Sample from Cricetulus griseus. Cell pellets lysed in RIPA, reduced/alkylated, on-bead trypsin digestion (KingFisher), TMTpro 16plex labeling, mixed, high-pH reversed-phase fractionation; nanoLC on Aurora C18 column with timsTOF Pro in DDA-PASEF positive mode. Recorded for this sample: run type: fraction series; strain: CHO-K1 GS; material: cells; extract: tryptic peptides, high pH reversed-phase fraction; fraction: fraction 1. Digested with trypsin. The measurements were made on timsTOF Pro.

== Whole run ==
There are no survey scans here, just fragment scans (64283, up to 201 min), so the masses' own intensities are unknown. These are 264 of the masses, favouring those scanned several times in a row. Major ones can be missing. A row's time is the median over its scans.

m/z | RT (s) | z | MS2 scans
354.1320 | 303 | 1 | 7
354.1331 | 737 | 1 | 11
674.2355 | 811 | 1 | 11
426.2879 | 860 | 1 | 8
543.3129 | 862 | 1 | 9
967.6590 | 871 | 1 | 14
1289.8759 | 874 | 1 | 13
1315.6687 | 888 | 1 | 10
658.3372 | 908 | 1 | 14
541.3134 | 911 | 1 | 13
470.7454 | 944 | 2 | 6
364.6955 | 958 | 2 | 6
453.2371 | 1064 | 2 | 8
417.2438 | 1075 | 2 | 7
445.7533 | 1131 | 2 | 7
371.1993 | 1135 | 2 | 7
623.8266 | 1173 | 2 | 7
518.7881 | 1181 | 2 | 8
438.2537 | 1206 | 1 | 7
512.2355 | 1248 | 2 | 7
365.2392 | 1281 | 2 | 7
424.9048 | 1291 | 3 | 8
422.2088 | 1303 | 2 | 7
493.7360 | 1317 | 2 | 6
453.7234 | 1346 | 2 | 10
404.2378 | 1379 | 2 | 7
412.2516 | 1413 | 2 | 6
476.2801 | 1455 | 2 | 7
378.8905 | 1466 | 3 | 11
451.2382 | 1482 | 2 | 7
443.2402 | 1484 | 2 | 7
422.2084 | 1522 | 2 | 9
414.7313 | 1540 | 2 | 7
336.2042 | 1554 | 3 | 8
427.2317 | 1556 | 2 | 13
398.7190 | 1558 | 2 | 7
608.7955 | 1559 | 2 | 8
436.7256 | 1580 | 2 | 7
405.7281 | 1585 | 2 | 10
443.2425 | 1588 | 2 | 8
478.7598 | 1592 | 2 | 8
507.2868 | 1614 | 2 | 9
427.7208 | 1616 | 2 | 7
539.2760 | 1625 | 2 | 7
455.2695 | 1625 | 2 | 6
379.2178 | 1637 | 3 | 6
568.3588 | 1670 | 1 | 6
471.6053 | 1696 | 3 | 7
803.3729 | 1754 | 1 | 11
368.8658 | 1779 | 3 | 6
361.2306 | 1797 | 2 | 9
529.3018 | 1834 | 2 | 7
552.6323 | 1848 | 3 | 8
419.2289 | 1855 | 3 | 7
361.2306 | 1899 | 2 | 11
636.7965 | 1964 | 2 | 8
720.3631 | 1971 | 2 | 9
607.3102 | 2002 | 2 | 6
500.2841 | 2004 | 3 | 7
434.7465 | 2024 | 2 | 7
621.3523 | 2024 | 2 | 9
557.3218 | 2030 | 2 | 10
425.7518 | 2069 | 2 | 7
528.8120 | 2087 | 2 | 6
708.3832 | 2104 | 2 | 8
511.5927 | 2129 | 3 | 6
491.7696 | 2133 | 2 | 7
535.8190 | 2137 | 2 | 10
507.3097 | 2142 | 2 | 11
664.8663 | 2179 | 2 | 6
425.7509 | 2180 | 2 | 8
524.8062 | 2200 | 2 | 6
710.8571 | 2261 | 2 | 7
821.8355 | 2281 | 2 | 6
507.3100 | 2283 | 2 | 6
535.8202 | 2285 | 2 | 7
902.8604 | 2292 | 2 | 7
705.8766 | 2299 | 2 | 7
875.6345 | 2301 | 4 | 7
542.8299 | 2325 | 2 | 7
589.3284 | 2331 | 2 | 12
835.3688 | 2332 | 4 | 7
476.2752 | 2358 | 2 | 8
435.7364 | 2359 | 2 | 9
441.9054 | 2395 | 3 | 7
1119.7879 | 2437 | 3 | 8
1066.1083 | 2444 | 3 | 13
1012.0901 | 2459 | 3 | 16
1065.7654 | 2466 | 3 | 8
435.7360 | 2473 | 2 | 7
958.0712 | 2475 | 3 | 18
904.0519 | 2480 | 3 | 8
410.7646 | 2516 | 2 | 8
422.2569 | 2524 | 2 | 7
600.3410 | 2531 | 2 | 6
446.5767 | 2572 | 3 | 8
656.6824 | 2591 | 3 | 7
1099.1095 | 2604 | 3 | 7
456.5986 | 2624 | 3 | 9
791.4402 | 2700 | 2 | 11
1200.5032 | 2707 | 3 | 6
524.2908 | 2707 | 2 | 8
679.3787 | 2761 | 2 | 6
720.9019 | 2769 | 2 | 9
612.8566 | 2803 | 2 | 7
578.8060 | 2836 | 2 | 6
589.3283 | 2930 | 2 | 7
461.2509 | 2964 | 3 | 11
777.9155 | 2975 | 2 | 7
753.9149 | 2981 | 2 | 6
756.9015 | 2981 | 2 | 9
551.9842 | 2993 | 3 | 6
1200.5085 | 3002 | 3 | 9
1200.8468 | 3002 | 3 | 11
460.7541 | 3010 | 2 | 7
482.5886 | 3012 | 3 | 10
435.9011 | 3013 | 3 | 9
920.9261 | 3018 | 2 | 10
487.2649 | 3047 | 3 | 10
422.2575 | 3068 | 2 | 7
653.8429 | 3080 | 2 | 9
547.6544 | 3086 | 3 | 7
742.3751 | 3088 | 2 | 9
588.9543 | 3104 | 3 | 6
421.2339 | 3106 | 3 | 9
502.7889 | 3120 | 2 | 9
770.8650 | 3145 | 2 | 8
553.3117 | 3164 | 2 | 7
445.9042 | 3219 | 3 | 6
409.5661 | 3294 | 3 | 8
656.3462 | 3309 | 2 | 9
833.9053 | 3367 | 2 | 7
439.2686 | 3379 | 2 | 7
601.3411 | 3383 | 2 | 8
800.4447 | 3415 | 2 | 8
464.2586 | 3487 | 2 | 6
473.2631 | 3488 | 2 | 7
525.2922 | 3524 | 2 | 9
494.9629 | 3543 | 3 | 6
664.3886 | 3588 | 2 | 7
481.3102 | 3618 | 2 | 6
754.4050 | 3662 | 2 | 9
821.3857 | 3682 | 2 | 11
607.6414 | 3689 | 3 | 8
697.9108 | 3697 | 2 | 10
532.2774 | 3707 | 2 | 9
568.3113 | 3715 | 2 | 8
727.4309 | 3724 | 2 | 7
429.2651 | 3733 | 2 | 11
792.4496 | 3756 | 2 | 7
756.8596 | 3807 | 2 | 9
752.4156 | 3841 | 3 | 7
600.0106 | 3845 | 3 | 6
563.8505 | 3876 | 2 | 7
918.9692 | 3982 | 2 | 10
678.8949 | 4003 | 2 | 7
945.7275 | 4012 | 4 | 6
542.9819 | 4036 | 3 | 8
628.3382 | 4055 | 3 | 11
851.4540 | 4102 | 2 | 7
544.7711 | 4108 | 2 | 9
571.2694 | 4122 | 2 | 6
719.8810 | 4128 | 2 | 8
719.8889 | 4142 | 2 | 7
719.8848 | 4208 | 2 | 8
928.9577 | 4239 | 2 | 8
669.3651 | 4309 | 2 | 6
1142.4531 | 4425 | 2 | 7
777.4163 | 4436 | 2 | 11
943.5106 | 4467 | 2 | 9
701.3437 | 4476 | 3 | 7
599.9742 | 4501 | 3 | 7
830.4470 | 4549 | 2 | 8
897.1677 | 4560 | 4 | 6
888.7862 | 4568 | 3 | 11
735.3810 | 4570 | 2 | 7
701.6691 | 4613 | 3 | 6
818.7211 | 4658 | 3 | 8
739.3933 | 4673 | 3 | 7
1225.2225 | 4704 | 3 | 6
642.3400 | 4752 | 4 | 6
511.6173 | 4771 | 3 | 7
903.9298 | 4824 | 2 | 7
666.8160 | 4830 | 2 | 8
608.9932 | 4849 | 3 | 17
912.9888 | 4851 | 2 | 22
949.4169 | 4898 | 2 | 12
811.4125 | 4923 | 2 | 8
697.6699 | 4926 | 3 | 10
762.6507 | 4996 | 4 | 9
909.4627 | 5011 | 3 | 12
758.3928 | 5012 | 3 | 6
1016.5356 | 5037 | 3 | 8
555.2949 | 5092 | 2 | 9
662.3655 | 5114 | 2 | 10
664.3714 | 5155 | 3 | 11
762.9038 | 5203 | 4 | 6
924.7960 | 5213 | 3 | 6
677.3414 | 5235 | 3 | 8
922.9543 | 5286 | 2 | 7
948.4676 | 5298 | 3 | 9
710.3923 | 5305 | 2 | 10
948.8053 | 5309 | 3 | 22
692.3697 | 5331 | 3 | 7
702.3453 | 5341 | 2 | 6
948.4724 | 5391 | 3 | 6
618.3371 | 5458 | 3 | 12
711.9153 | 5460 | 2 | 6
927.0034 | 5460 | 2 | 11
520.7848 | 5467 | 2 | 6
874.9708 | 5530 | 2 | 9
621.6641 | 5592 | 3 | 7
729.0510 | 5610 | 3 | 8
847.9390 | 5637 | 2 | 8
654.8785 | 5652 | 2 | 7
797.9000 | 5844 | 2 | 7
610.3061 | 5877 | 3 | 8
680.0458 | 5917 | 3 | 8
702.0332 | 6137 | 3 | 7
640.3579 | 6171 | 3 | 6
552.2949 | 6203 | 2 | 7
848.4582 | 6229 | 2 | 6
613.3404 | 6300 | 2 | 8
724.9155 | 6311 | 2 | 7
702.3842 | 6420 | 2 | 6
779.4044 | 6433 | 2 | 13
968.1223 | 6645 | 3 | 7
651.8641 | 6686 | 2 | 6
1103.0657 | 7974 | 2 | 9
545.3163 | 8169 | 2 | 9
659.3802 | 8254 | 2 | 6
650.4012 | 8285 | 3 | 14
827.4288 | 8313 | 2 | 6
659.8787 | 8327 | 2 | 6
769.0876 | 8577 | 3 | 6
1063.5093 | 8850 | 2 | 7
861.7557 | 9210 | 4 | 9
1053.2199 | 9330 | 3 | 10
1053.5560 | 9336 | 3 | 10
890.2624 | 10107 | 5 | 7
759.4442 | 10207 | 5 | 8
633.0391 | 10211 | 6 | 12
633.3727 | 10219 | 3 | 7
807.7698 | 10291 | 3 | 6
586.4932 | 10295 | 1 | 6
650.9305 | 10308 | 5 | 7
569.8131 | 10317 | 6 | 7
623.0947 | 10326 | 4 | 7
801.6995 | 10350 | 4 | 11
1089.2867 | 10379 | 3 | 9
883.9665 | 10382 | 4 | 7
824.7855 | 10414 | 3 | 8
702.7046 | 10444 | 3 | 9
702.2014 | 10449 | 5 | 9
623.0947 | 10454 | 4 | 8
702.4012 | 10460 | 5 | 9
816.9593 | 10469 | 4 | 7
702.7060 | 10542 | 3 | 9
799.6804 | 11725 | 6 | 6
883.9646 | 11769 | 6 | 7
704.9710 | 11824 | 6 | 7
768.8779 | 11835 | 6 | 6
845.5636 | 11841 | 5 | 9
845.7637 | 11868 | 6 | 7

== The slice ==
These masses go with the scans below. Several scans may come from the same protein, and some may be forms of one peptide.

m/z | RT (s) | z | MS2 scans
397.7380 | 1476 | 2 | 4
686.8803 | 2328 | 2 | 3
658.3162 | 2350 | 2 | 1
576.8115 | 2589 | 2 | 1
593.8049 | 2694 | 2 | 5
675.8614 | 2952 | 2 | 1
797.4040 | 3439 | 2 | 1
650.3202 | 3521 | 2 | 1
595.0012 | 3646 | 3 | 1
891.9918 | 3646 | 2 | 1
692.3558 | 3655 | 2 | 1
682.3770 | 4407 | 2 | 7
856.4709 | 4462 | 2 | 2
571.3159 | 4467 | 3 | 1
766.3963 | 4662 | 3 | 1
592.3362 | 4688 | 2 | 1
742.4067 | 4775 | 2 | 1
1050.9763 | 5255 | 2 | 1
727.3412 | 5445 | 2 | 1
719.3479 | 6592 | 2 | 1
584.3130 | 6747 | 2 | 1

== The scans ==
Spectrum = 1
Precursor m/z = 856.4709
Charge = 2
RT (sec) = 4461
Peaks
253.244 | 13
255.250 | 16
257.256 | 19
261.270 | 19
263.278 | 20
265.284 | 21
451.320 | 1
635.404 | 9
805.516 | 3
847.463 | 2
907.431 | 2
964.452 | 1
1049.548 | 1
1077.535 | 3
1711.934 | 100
Possible sequences:
1. (tmtpro)-GATEEDGIPSK(tmtpro), very likely, 90%
Peak assignments:
* 451.320 = y1
* 635.404 = y3
* 805.516 = y5
* 847.463 = parent-H2O++
* 907.431 = b6
* 964.452 = b7
* 1049.548 = a8
* 1077.535 = b8
* 1711.934 = parent

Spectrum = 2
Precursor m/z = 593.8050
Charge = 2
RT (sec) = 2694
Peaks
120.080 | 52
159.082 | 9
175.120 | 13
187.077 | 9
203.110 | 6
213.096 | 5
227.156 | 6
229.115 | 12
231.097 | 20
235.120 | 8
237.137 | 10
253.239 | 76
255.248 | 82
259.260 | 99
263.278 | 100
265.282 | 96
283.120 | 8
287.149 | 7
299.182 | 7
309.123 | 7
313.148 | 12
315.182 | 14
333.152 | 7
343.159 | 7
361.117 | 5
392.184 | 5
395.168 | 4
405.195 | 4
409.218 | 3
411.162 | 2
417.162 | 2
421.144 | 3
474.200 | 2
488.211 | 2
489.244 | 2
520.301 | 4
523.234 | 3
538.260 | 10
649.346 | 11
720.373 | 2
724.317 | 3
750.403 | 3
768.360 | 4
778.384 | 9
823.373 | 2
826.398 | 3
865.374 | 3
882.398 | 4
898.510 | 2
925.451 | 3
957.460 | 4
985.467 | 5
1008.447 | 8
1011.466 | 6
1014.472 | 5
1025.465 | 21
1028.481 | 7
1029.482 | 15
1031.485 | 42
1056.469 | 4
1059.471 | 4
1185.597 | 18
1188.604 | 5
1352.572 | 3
Possible sequences:
1. (tmtpro)-NTEEFSR, very likely, 90%
Peak assignments:
* 120.080 = imm(F)
* 175.120 = y1
* 409.218 = y3
* 520.301 = b2
* 538.260 = y4
* 649.346 = b3
* 768.360 = y6
* 778.384 = b4
* 925.451 = b5

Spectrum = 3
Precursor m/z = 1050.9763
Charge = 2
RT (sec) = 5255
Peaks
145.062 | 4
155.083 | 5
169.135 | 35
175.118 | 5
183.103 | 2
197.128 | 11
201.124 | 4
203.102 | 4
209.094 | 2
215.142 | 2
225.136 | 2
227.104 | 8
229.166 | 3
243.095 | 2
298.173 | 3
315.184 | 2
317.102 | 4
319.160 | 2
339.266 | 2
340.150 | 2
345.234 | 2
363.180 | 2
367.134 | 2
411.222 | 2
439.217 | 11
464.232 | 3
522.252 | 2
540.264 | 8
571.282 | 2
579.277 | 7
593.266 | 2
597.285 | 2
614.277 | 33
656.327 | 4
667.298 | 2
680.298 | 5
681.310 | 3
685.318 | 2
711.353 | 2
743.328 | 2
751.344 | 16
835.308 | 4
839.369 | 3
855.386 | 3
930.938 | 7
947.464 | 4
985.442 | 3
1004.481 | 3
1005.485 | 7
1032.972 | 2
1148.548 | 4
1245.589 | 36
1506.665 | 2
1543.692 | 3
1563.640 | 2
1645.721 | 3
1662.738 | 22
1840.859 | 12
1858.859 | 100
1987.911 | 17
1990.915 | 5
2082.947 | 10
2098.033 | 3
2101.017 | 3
Possible sequences:
1. (ac)-AEPVTGSGDPGSGPVASETGMR, near certain, 99%
Peak assignments:
* 145.062 = GS internal
* 155.083 = PG internal
* 169.135 = PV-CO internal
* 175.118 = y1
* 197.128 = PV internal
* 201.124 = VT internal
* 209.094 = EP-H2O internal
* 227.104 = EP internal
* 243.095 = b2
* 298.173 = PVT internal
* 340.150 = b3
* 363.180 = y3
* 411.222 = a4
* 439.217 = b4
* 464.232 = y4
* 522.252 = b5-H2O
* 540.264 = b5
* 579.277 = b6-H2O
* 593.266 = y5
* 597.285 = b6
* 680.298 = y6
* 751.344 = y7
* 947.464 = y9
* 985.442 = y21-H2O++
* 1004.481 = y10
* 1148.548 = y12
* 1245.589 = y13
* 1543.692 = y17-H2O
* 1645.721 = y18-NH3
* 1662.738 = y18
* 1840.859 = y20-H2O
* 1858.859 = y20
* 1987.911 = y21

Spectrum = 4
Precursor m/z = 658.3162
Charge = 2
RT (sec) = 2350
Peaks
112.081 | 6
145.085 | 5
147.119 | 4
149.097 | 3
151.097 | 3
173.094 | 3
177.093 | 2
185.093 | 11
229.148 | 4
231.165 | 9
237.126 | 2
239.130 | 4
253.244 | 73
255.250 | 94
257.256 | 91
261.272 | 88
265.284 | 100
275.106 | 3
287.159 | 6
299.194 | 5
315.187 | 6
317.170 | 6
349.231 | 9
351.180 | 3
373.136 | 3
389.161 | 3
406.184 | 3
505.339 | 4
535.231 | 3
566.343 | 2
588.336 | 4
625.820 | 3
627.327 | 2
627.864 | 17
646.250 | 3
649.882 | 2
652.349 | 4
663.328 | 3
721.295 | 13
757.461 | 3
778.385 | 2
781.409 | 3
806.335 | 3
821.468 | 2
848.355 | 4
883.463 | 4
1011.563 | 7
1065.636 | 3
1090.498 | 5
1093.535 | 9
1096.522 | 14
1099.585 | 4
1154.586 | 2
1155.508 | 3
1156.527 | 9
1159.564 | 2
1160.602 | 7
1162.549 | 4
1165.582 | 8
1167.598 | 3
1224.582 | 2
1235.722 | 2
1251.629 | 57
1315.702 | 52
Possible sequences:
1. (tmtpro)-VTM(ox)EEAC(cam)R, very likely, 90%
Peak assignments:
* 389.161 = y3-NH3
* 406.184 = y3
* 505.339 = b2
* 535.231 = y4
* 646.250 = y5-H2O
* 781.409 = b4
* 848.355 = y7-CH4SO

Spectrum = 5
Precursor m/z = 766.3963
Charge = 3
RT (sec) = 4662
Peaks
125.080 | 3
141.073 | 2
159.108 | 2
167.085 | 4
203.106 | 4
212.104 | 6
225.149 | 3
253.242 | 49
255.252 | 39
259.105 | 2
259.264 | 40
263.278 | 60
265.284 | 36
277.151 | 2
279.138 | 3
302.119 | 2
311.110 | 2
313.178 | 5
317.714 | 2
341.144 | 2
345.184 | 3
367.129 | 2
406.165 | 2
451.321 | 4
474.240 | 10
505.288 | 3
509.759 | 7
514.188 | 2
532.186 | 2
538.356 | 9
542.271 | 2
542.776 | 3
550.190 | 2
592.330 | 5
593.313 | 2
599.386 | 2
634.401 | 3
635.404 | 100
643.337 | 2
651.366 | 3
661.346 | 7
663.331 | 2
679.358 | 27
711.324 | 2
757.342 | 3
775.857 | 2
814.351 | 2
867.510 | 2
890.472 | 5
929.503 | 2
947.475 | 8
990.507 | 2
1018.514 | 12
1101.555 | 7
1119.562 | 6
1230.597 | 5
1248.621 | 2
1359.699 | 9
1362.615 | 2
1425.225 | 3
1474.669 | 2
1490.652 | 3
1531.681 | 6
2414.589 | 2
Possible sequences:
1. (tmtpro)-EASSPNGATEEDGIPSK(tmtpro), near certain, 99%
Peak assignments:
* 451.321 = y1
* 505.288 = b2
* 538.356 = y2
* 592.330 = b3
* 635.404 = y3
* 651.366 = a4
* 661.346 = b4-H2O
* 679.358 = b4
* 947.475 = b7
* 1018.514 = b8
* 1101.555 = b9-H2O
* 1119.562 = b9
* 1230.597 = b10-H2O
* 1248.621 = b10
* 1474.669 = b12-H2O
* 1531.681 = b13-H2O

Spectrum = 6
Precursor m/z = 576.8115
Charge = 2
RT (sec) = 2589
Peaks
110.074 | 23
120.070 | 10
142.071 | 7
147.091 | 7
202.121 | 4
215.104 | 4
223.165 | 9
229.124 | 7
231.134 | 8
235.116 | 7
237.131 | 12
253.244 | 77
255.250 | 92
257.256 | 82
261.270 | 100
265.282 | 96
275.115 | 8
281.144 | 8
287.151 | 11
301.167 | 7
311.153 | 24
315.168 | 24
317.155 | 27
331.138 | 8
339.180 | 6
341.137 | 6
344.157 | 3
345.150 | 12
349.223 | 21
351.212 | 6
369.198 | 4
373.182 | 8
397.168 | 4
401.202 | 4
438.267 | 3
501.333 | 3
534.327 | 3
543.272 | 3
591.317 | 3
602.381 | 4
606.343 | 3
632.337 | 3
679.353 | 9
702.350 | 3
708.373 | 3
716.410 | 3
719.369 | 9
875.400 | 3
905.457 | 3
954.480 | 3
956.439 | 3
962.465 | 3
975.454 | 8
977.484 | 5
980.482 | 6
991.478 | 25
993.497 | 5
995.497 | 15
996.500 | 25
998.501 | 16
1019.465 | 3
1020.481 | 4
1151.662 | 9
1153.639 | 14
Possible sequences:
1. (tmtpro)-ESASLADR, toss-up, 50%
Peak assignments:
* 229.124 = y4-NH3++
* 344.157 = y3-NH3
* 632.337 = y6
* 679.353 = b4
* 702.350 = y7-NH3
* 719.369 = y7

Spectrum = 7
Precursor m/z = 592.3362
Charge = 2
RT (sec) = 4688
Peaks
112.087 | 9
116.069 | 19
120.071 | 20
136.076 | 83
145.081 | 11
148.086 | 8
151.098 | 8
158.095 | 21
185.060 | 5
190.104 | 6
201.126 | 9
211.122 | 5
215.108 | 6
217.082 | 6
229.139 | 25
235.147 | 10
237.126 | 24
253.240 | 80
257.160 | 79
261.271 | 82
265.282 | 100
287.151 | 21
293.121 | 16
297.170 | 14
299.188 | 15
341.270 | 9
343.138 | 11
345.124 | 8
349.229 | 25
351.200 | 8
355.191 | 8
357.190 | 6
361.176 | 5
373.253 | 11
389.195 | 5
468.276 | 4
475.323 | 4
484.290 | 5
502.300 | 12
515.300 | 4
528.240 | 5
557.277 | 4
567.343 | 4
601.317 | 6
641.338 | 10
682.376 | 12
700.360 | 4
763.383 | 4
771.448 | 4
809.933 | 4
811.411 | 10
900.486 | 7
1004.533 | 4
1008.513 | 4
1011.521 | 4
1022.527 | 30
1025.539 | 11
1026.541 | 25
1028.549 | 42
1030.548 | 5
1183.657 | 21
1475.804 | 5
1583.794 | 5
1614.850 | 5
Possible sequences:
1. (tmtpro)-YVDEVVR, very likely, 95%
Peak assignments:
* 112.087 = imm(R-NH3)
* 136.076 = imm(Y)
* 158.095 = y1-NH3
* 257.160 = y2-NH3
* 373.253 = y3
* 468.276 = b1
* 484.290 = y4-H2O
* 502.300 = y4
* 567.343 = b2
* 682.376 = b3
* 811.411 = b4
* 1183.657 = parent

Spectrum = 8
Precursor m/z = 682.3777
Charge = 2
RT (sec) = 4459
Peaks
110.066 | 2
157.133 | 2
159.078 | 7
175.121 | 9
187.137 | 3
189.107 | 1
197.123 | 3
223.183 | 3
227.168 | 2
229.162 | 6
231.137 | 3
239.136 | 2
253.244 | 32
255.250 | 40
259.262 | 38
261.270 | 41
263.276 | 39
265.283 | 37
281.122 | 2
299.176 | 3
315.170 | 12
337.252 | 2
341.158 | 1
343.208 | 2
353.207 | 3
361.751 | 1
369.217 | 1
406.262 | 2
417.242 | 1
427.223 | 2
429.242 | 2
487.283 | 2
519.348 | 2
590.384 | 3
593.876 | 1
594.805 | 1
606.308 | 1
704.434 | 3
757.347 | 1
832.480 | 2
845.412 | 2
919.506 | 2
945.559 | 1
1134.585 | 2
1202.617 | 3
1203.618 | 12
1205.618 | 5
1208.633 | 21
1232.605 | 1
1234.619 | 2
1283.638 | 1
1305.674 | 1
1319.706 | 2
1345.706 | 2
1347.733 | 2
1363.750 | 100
Possible sequences:
1. (tmtpro)-TLANQLEDR, very likely, 90%
Peak assignments:
* 175.121 = y1
* 406.262 = b1
* 519.348 = b2
* 590.384 = b3
* 704.434 = b4
* 757.347 = y6-NH3
* 832.480 = b5
* 845.412 = y7
* 945.559 = b6
* 1363.750 = parent

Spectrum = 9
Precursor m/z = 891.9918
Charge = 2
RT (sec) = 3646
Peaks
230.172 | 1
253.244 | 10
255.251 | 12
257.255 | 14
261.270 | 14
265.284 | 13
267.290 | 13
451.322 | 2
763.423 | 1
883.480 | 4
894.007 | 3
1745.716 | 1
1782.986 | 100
Possible sequences:
1. (tmtpro)-NGETQEQLQK(tmtpro), toss-up, 60%
Peak assignments:
* 451.322 = y1
* 883.480 = parent-NH3++
* 1782.986 = parent

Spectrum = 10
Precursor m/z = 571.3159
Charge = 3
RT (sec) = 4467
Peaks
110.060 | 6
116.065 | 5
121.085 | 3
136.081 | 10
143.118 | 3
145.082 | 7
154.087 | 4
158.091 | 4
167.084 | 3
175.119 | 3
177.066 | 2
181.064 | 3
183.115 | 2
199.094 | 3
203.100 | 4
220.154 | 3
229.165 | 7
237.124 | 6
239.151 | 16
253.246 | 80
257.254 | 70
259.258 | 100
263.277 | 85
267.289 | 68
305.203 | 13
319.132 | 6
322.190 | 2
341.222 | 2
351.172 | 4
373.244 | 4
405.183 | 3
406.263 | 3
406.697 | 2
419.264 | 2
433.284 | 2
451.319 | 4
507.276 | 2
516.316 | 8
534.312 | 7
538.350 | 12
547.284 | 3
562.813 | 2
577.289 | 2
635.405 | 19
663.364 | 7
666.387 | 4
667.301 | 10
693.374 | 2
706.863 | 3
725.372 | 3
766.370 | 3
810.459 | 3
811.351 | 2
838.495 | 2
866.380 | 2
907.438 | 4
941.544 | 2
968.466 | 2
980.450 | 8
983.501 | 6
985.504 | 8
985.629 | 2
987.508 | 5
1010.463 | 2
Possible sequences:
1. (tmtpro)-GATEEDGIPSK(tmtpro), toss-up, 45%
2. (tmtpro)-QETREEPSK(tmtpro), long shot, 25%
Another sequence also explains some of the peaks.
Peak assignments under the best match:
* 451.319 = y1
* 516.316 = b3-H2O
* 534.312 = b3
* 538.350 = y2
* 635.405 = y3
* 663.364 = b4
* 907.438 = b6

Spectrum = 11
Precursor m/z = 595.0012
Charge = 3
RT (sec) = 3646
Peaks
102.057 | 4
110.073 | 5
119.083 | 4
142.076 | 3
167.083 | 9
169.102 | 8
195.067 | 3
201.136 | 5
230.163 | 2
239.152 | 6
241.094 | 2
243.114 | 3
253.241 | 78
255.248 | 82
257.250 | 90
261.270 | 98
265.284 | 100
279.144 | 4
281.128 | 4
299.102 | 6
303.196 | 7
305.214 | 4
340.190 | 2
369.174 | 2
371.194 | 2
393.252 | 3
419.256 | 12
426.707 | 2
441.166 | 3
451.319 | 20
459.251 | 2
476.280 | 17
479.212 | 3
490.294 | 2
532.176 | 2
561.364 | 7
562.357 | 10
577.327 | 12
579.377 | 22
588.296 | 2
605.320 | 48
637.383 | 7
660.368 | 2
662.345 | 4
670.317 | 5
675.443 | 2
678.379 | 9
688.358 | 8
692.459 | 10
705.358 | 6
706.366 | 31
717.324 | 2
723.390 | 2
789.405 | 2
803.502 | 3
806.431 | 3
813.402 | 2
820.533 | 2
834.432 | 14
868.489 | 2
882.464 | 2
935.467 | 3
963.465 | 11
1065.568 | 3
Possible sequences:
1. (tmtpro)-NGETQEQLQK(tmtpro), near certain, 99%
Peak assignments:
* 305.214 = whole tag
* 371.194 = EQL internal
* 419.256 = b1
* 451.319 = y1
* 459.251 = b2-NH3
* 476.280 = b2
* 561.364 = y2-H2O
* 562.357 = y2-NH3
* 577.327 = a3
* 579.377 = y2
* 588.296 = b3-NH3
* 605.320 = b3
* 675.443 = y3-NH3
* 688.358 = b4-H2O
* 692.459 = y3
* 706.366 = b4
* 803.502 = y4-NH3
* 806.431 = a5
* 834.432 = b5
* 935.467 = a6
* 963.465 = b6

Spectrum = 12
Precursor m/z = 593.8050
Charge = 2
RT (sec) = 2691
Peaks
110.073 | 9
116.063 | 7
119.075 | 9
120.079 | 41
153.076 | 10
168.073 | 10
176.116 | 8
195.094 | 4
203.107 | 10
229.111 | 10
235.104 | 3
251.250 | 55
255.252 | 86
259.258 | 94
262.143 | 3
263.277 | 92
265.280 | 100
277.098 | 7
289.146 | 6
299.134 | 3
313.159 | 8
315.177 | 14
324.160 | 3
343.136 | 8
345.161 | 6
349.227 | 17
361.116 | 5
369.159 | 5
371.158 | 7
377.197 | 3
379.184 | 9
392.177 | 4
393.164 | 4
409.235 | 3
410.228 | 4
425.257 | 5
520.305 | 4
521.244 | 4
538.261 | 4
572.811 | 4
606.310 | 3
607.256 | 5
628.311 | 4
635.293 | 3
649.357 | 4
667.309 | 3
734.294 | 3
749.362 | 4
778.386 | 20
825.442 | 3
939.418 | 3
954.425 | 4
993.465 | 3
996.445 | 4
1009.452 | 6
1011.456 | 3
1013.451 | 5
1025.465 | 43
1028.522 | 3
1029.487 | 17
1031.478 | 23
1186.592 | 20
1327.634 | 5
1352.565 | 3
The same precursor as scan 2 and at about the same time. Shared peaks include scan 2's b2, b3, b4 and y4.
Possible sequences:
1. (tmtpro)-NTEEFSR, very likely, 90%
Peak assignments:
* 120.079 = imm(F)
* 520.305 = b2
* 521.244 = y4-NH3
* 538.261 = y4
* 649.357 = b3
* 667.309 = y5
* 778.386 = b4

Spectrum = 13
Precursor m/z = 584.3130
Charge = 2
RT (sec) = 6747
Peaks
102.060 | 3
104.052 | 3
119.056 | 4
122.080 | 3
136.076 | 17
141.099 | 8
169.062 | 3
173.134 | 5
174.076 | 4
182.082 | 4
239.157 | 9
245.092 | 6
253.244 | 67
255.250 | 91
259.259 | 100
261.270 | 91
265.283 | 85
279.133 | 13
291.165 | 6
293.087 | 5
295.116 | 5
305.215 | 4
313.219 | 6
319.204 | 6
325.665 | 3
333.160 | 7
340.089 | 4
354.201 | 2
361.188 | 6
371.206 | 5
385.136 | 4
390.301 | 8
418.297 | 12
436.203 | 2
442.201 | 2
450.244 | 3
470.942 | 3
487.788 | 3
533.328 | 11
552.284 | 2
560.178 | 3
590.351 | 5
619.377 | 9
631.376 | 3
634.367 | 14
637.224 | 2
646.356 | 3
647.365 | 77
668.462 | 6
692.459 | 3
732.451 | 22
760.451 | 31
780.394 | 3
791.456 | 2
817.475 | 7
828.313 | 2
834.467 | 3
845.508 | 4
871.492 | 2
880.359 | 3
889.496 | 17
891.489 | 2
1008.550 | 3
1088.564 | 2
Possible sequences:
1. (tmtpro)-LDGGIEPY, near certain, 99%
Peak assignments:
* 136.076 = imm(Y)
* 182.082 = y1
* 279.133 = y2
* 305.215 = whole tag
* 390.301 = a1
* 418.297 = b1
* 533.328 = b2
* 590.351 = b3
* 619.377 = a4
* 647.365 = b4
* 760.451 = b5
* 871.492 = b6-H2O
* 889.496 = b6

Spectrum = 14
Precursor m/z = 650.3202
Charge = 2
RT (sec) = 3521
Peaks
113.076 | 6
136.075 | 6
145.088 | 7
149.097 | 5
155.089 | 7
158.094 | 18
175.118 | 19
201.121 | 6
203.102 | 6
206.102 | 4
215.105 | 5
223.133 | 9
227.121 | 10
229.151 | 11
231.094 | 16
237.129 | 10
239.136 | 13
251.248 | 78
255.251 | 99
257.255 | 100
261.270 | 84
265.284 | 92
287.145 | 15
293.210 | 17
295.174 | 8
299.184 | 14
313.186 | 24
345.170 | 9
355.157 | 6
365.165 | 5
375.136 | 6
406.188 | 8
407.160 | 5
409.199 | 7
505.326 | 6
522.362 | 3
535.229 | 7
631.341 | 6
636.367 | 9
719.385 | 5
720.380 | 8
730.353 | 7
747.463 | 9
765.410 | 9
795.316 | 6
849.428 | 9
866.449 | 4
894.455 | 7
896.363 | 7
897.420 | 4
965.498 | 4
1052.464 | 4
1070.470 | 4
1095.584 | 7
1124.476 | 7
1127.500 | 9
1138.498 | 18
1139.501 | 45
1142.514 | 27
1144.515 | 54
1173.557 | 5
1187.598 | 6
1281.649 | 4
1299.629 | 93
Against scan 4, the neutral mass is about 15.99 Da lighter. Shared peaks include scan 4's b2, y3 and y4. Shifted by that mass: scan 4's b4 to 765.410.
Possible sequences:
1. (tmtpro)-VTMEEAC(cam)R, very likely, 90%
Peak assignments:
* 158.094 = y1-NH3
* 175.118 = y1
* 406.188 = y3
* 505.326 = b2
* 535.229 = y4
* 636.367 = b3
* 765.410 = b4
* 795.316 = y6
* 894.455 = b5
* 896.363 = y7
* 965.498 = b6
* 1299.629 = parent

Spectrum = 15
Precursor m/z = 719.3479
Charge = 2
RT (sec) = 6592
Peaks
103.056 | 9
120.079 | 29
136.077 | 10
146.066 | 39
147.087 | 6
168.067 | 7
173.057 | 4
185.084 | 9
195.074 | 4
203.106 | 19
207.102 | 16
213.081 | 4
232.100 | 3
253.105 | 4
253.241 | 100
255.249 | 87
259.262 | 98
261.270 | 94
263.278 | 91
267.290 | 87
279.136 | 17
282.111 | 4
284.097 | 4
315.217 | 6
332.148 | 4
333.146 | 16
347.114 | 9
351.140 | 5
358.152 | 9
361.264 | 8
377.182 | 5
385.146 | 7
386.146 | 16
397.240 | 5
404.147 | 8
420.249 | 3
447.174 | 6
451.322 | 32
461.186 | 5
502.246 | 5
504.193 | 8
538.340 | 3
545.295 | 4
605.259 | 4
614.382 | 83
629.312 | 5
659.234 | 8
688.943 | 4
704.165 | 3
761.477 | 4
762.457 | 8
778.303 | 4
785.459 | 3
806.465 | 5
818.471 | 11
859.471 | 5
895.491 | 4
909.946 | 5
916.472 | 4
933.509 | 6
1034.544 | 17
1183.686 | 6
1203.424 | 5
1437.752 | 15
Possible sequences:
1. (ac)-MTETDGFYK(tmtpro), near certain, 99%
Peak assignments:
* 120.079 = imm(F)
* 136.077 = imm(Y)
* 404.147 = b3
* 447.174 = TETD internal
* 451.322 = y1
* 614.382 = y2
* 659.234 = b6-H2O
* 818.471 = y4
* 916.472 = y5-NH3
* 1034.544 = y6

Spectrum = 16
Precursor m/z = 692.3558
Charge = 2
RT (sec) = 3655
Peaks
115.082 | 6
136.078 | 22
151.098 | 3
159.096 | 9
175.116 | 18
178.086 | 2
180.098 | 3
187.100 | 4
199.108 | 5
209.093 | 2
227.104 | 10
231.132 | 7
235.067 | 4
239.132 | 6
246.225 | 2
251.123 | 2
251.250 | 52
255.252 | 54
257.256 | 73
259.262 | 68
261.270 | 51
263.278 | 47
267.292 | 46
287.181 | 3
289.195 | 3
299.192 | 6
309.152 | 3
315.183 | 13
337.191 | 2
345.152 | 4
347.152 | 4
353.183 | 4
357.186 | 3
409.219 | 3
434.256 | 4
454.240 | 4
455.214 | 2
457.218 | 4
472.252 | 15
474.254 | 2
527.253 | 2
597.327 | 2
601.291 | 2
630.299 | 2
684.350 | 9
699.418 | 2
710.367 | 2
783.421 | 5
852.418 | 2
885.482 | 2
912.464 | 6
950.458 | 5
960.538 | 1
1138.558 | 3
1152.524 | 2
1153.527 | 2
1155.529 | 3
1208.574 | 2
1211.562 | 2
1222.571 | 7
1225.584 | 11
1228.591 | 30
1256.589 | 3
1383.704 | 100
Possible sequences:
1. (tmtpro)-EYSVEPEAR, very likely, 90%
Peak assignments:
* 136.078 = imm(Y)
* 175.116 = y1
* 357.186 = y3-H2O
* 434.256 = b1
* 454.240 = y4-H2O
* 472.252 = y4
* 597.327 = b2
* 601.291 = y5
* 684.350 = b3
* 783.421 = b4
* 912.464 = b5
* 950.458 = y8
* 1138.558 = b7
* 1383.704 = parent

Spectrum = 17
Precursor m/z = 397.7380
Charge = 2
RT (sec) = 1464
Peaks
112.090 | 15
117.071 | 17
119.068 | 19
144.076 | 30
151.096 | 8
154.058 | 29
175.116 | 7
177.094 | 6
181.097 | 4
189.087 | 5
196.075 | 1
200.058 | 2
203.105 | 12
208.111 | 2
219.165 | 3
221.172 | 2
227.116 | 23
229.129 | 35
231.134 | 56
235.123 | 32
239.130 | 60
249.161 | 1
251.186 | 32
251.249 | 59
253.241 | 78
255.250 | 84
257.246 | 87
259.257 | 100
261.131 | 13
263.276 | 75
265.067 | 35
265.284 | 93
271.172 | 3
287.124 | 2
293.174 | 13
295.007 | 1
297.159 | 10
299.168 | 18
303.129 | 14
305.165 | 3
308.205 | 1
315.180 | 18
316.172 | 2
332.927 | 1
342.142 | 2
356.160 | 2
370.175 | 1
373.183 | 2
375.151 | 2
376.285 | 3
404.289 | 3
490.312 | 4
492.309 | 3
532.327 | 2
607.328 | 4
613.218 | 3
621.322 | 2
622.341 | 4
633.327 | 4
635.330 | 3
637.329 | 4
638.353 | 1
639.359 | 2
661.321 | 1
Possible sequences: no reliable match

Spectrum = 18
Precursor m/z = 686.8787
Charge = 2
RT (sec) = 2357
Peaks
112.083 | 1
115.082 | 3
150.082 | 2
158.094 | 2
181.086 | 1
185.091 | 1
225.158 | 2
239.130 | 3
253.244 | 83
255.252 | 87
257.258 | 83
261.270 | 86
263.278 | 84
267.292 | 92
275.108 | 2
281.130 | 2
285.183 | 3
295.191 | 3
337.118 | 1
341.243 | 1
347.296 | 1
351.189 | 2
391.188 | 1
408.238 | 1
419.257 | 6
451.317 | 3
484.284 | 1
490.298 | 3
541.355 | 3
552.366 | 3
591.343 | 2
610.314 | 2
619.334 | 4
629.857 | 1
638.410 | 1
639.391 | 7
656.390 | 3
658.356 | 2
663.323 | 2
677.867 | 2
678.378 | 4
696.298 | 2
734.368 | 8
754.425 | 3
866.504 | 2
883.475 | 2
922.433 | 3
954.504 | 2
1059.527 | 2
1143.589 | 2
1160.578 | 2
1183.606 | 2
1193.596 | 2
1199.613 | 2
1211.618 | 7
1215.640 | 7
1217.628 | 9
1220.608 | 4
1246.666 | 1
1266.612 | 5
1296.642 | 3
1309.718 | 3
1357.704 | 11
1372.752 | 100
Possible sequences:
1. (tmtpro)-NAEDSTK(tmtpro), very likely, 90%
Peak assignments:
* 419.257 = b1
* 451.317 = y1
* 490.298 = b2
* 552.366 = y2
* 591.343 = a3
* 619.334 = b3
* 639.391 = y3
* 677.867 = parent-H2O++
* 678.378 = parent-NH3++
* 734.368 = b4
* 754.425 = y4
* 883.475 = y5
* 922.433 = b6
* 954.504 = y6
* 1372.752 = parent

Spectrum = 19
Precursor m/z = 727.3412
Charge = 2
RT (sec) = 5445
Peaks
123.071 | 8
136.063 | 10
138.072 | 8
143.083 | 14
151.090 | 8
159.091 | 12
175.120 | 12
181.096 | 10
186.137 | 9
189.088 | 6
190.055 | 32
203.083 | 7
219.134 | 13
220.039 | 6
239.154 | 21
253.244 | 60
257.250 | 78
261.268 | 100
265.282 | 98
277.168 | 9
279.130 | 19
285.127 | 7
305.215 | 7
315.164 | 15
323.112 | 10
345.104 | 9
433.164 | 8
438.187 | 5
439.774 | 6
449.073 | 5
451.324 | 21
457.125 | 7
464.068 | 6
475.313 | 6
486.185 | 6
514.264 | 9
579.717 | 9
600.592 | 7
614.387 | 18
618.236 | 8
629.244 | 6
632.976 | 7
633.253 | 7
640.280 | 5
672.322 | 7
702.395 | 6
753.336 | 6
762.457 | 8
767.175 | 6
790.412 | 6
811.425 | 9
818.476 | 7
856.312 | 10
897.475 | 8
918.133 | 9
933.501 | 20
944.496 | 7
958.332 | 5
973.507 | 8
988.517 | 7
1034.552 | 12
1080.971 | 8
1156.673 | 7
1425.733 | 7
Compared with scan 15, the neutral mass is about 15.99 Da heavier. Shared peaks include scan 15's y1, y2, y4 and y6.
Possible sequences:
1. (ac)-M(ox)TETDGFYK(tmtpro), very likely, 90%
Peak assignments:
* 190.055 = b1
* 305.215 = whole tag
* 451.324 = y1
* 614.387 = y2
* 629.244 = b6-CH4SO
* 818.476 = y4
* 933.501 = y5
* 1034.552 = y6

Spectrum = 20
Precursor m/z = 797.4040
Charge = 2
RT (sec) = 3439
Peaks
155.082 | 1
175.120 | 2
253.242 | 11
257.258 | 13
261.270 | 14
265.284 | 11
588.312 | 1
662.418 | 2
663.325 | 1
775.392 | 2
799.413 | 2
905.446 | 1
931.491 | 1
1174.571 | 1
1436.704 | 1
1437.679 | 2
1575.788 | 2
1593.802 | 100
Possible sequences:
1. (tmtpro)-DQDELTPGTASR, very likely, 90%
Peak assignments:
* 175.120 = y1
* 588.312 = y6
* 663.325 = b3
* 905.446 = b5
* 931.491 = y9
* 1174.571 = y11
* 1593.802 = parent

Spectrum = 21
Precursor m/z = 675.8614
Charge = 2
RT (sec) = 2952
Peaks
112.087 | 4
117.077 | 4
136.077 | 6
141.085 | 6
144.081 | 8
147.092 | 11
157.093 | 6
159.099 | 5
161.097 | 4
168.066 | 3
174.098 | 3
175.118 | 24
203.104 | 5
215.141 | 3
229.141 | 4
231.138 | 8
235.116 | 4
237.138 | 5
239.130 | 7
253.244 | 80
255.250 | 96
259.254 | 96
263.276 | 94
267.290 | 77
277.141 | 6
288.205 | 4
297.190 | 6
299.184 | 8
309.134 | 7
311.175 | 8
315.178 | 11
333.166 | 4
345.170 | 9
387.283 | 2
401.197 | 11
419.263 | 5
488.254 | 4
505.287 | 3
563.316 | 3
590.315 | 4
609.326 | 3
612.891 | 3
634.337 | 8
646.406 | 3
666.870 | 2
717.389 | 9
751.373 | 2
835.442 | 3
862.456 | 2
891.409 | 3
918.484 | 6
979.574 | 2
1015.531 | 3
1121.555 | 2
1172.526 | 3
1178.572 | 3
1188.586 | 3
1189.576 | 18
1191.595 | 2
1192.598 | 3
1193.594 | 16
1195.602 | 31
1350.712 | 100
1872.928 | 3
Possible sequences:
1. (tmtpro)-EAETQAEIR, very likely, 90%
Peak assignments:
* 112.087 = imm(R-NH3)
* 175.118 = y1
* 288.205 = y2
* 505.287 = b2
* 634.337 = b3
* 666.870 = parent-H2O++
* 717.389 = y6
* 1350.712 = parent

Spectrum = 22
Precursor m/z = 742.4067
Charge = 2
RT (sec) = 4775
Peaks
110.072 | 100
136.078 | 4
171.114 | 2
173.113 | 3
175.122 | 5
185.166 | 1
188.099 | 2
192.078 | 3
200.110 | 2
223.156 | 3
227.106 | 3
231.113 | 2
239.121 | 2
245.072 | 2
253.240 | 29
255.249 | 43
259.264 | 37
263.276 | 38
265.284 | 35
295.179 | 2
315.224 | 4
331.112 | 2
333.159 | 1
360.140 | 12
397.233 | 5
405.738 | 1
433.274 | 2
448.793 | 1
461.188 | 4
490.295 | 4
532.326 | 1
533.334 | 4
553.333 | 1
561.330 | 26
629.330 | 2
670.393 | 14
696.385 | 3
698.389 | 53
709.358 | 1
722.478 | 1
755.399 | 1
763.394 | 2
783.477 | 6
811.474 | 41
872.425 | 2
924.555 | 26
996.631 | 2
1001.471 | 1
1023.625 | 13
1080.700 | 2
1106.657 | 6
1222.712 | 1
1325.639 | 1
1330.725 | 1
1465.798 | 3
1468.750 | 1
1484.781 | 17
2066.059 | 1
Possible sequences:
1. (tmtpro)-QGAHIIVTPED, near certain, 99%
Peak assignments:
* 110.072 = imm(H)
* 360.140 = y3
* 397.233 = b5-H2O++
* 433.274 = b1
* 461.188 = y4
* 490.295 = b2
* 533.334 = a3
* 561.330 = b3
* 670.393 = a4
* 698.389 = b4
* 783.477 = a5
* 811.474 = b5
* 924.555 = b6
* 1023.625 = b7
* 1106.657 = b8-H2O

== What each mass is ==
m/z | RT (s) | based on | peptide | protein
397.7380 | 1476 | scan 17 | not assigned | -
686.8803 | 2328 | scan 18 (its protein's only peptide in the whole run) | (tmtpro)-NAEDSTK(tmtpro) | Wapl (rests on one peptide)
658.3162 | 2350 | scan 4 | (tmtpro)-VTM(ox)EEAC(cam)R | PCYT1A
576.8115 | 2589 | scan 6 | (tmtpro)-ESASLADR (uncertain) | Evi5, if the peptide is right
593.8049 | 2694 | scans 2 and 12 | (tmtpro)-NTEEFSR | Parp4
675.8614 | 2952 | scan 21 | (tmtpro)-EAETQAEIR | Evi5
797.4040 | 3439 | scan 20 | (tmtpro)-DQDELTPGTASR | Safb2
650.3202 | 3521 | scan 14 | (tmtpro)-VTMEEAC(cam)R | PCYT1A
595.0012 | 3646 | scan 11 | (tmtpro)-NGETQEQLQK(tmtpro) | Parp4
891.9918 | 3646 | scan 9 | (tmtpro)-NGETQEQLQK(tmtpro) (uncertain) | Parp4, if the peptide is right
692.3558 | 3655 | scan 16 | (tmtpro)-EYSVEPEAR | Bifunctional lysine-specific demethylase and histidyl-hydroxylase (G3I0L3)
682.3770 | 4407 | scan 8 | (tmtpro)-TLANQLEDR | Bifunctional lysine-specific demethylase and histidyl-hydroxylase (G3I0L3)
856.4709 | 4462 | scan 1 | (tmtpro)-GATEEDGIPSK(tmtpro) | PCYT1A
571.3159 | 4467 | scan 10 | (tmtpro)-GATEEDGIPSK(tmtpro) (only a guess) | PCYT1A, if the peptide is right
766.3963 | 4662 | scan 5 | (tmtpro)-EASSPNGATEEDGIPSK(tmtpro) | PCYT1A
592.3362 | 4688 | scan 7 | (tmtpro)-YVDEVVR | PCYT1A
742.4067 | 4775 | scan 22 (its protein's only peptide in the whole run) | (tmtpro)-QGAHIIVTPED | Vnn1 (rests on one peptide)
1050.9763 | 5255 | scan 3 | (ac)-AEPVTGSGDPGSGPVASETGMR | Safb2
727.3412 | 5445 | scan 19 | (ac)-M(ox)TETDGFYK(tmtpro) | Caspase-6 (A0A061ILV3)
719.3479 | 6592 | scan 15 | (ac)-MTETDGFYK(tmtpro) | Caspase-6 (A0A061ILV3)
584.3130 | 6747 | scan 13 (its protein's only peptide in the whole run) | (tmtpro)-LDGGIEPY | REST corepressor 1 (A0A8C2MNB4) (rests on one peptide)

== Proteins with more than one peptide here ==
- Scans 1, 4, 5, 7 and 14: 4 peptides of Choline-phosphate cytidylyltransferase A (PCYT1A, P49584). These scans cover residues 17-33, 62-69 and 141-147 of its 367 residues. Scan 10 may belong here too.
- Scans 2, 11 and 12: 2 peptides of Poly [ADP-ribose] polymerase (Parp4, A0A9J7J800). These scans cover residues 307-316 and 385-391 of its 1781 residues. Scan 9 may belong here too.
- Scans 3 and 20: 2 peptides of Scaffold attachment factor B2 isoform X1 (Safb2, A0A9J7H1T5). These scans cover residues 2-23 and 618-629 of its 1021 residues.
- Scans 8 and 16: 2 peptides of Bifunctional lysine-specific demethylase and histidyl-hydroxylase (I79_016901, G3I0L3). These scans cover residues 565-573 and 671-679 of its 826 residues.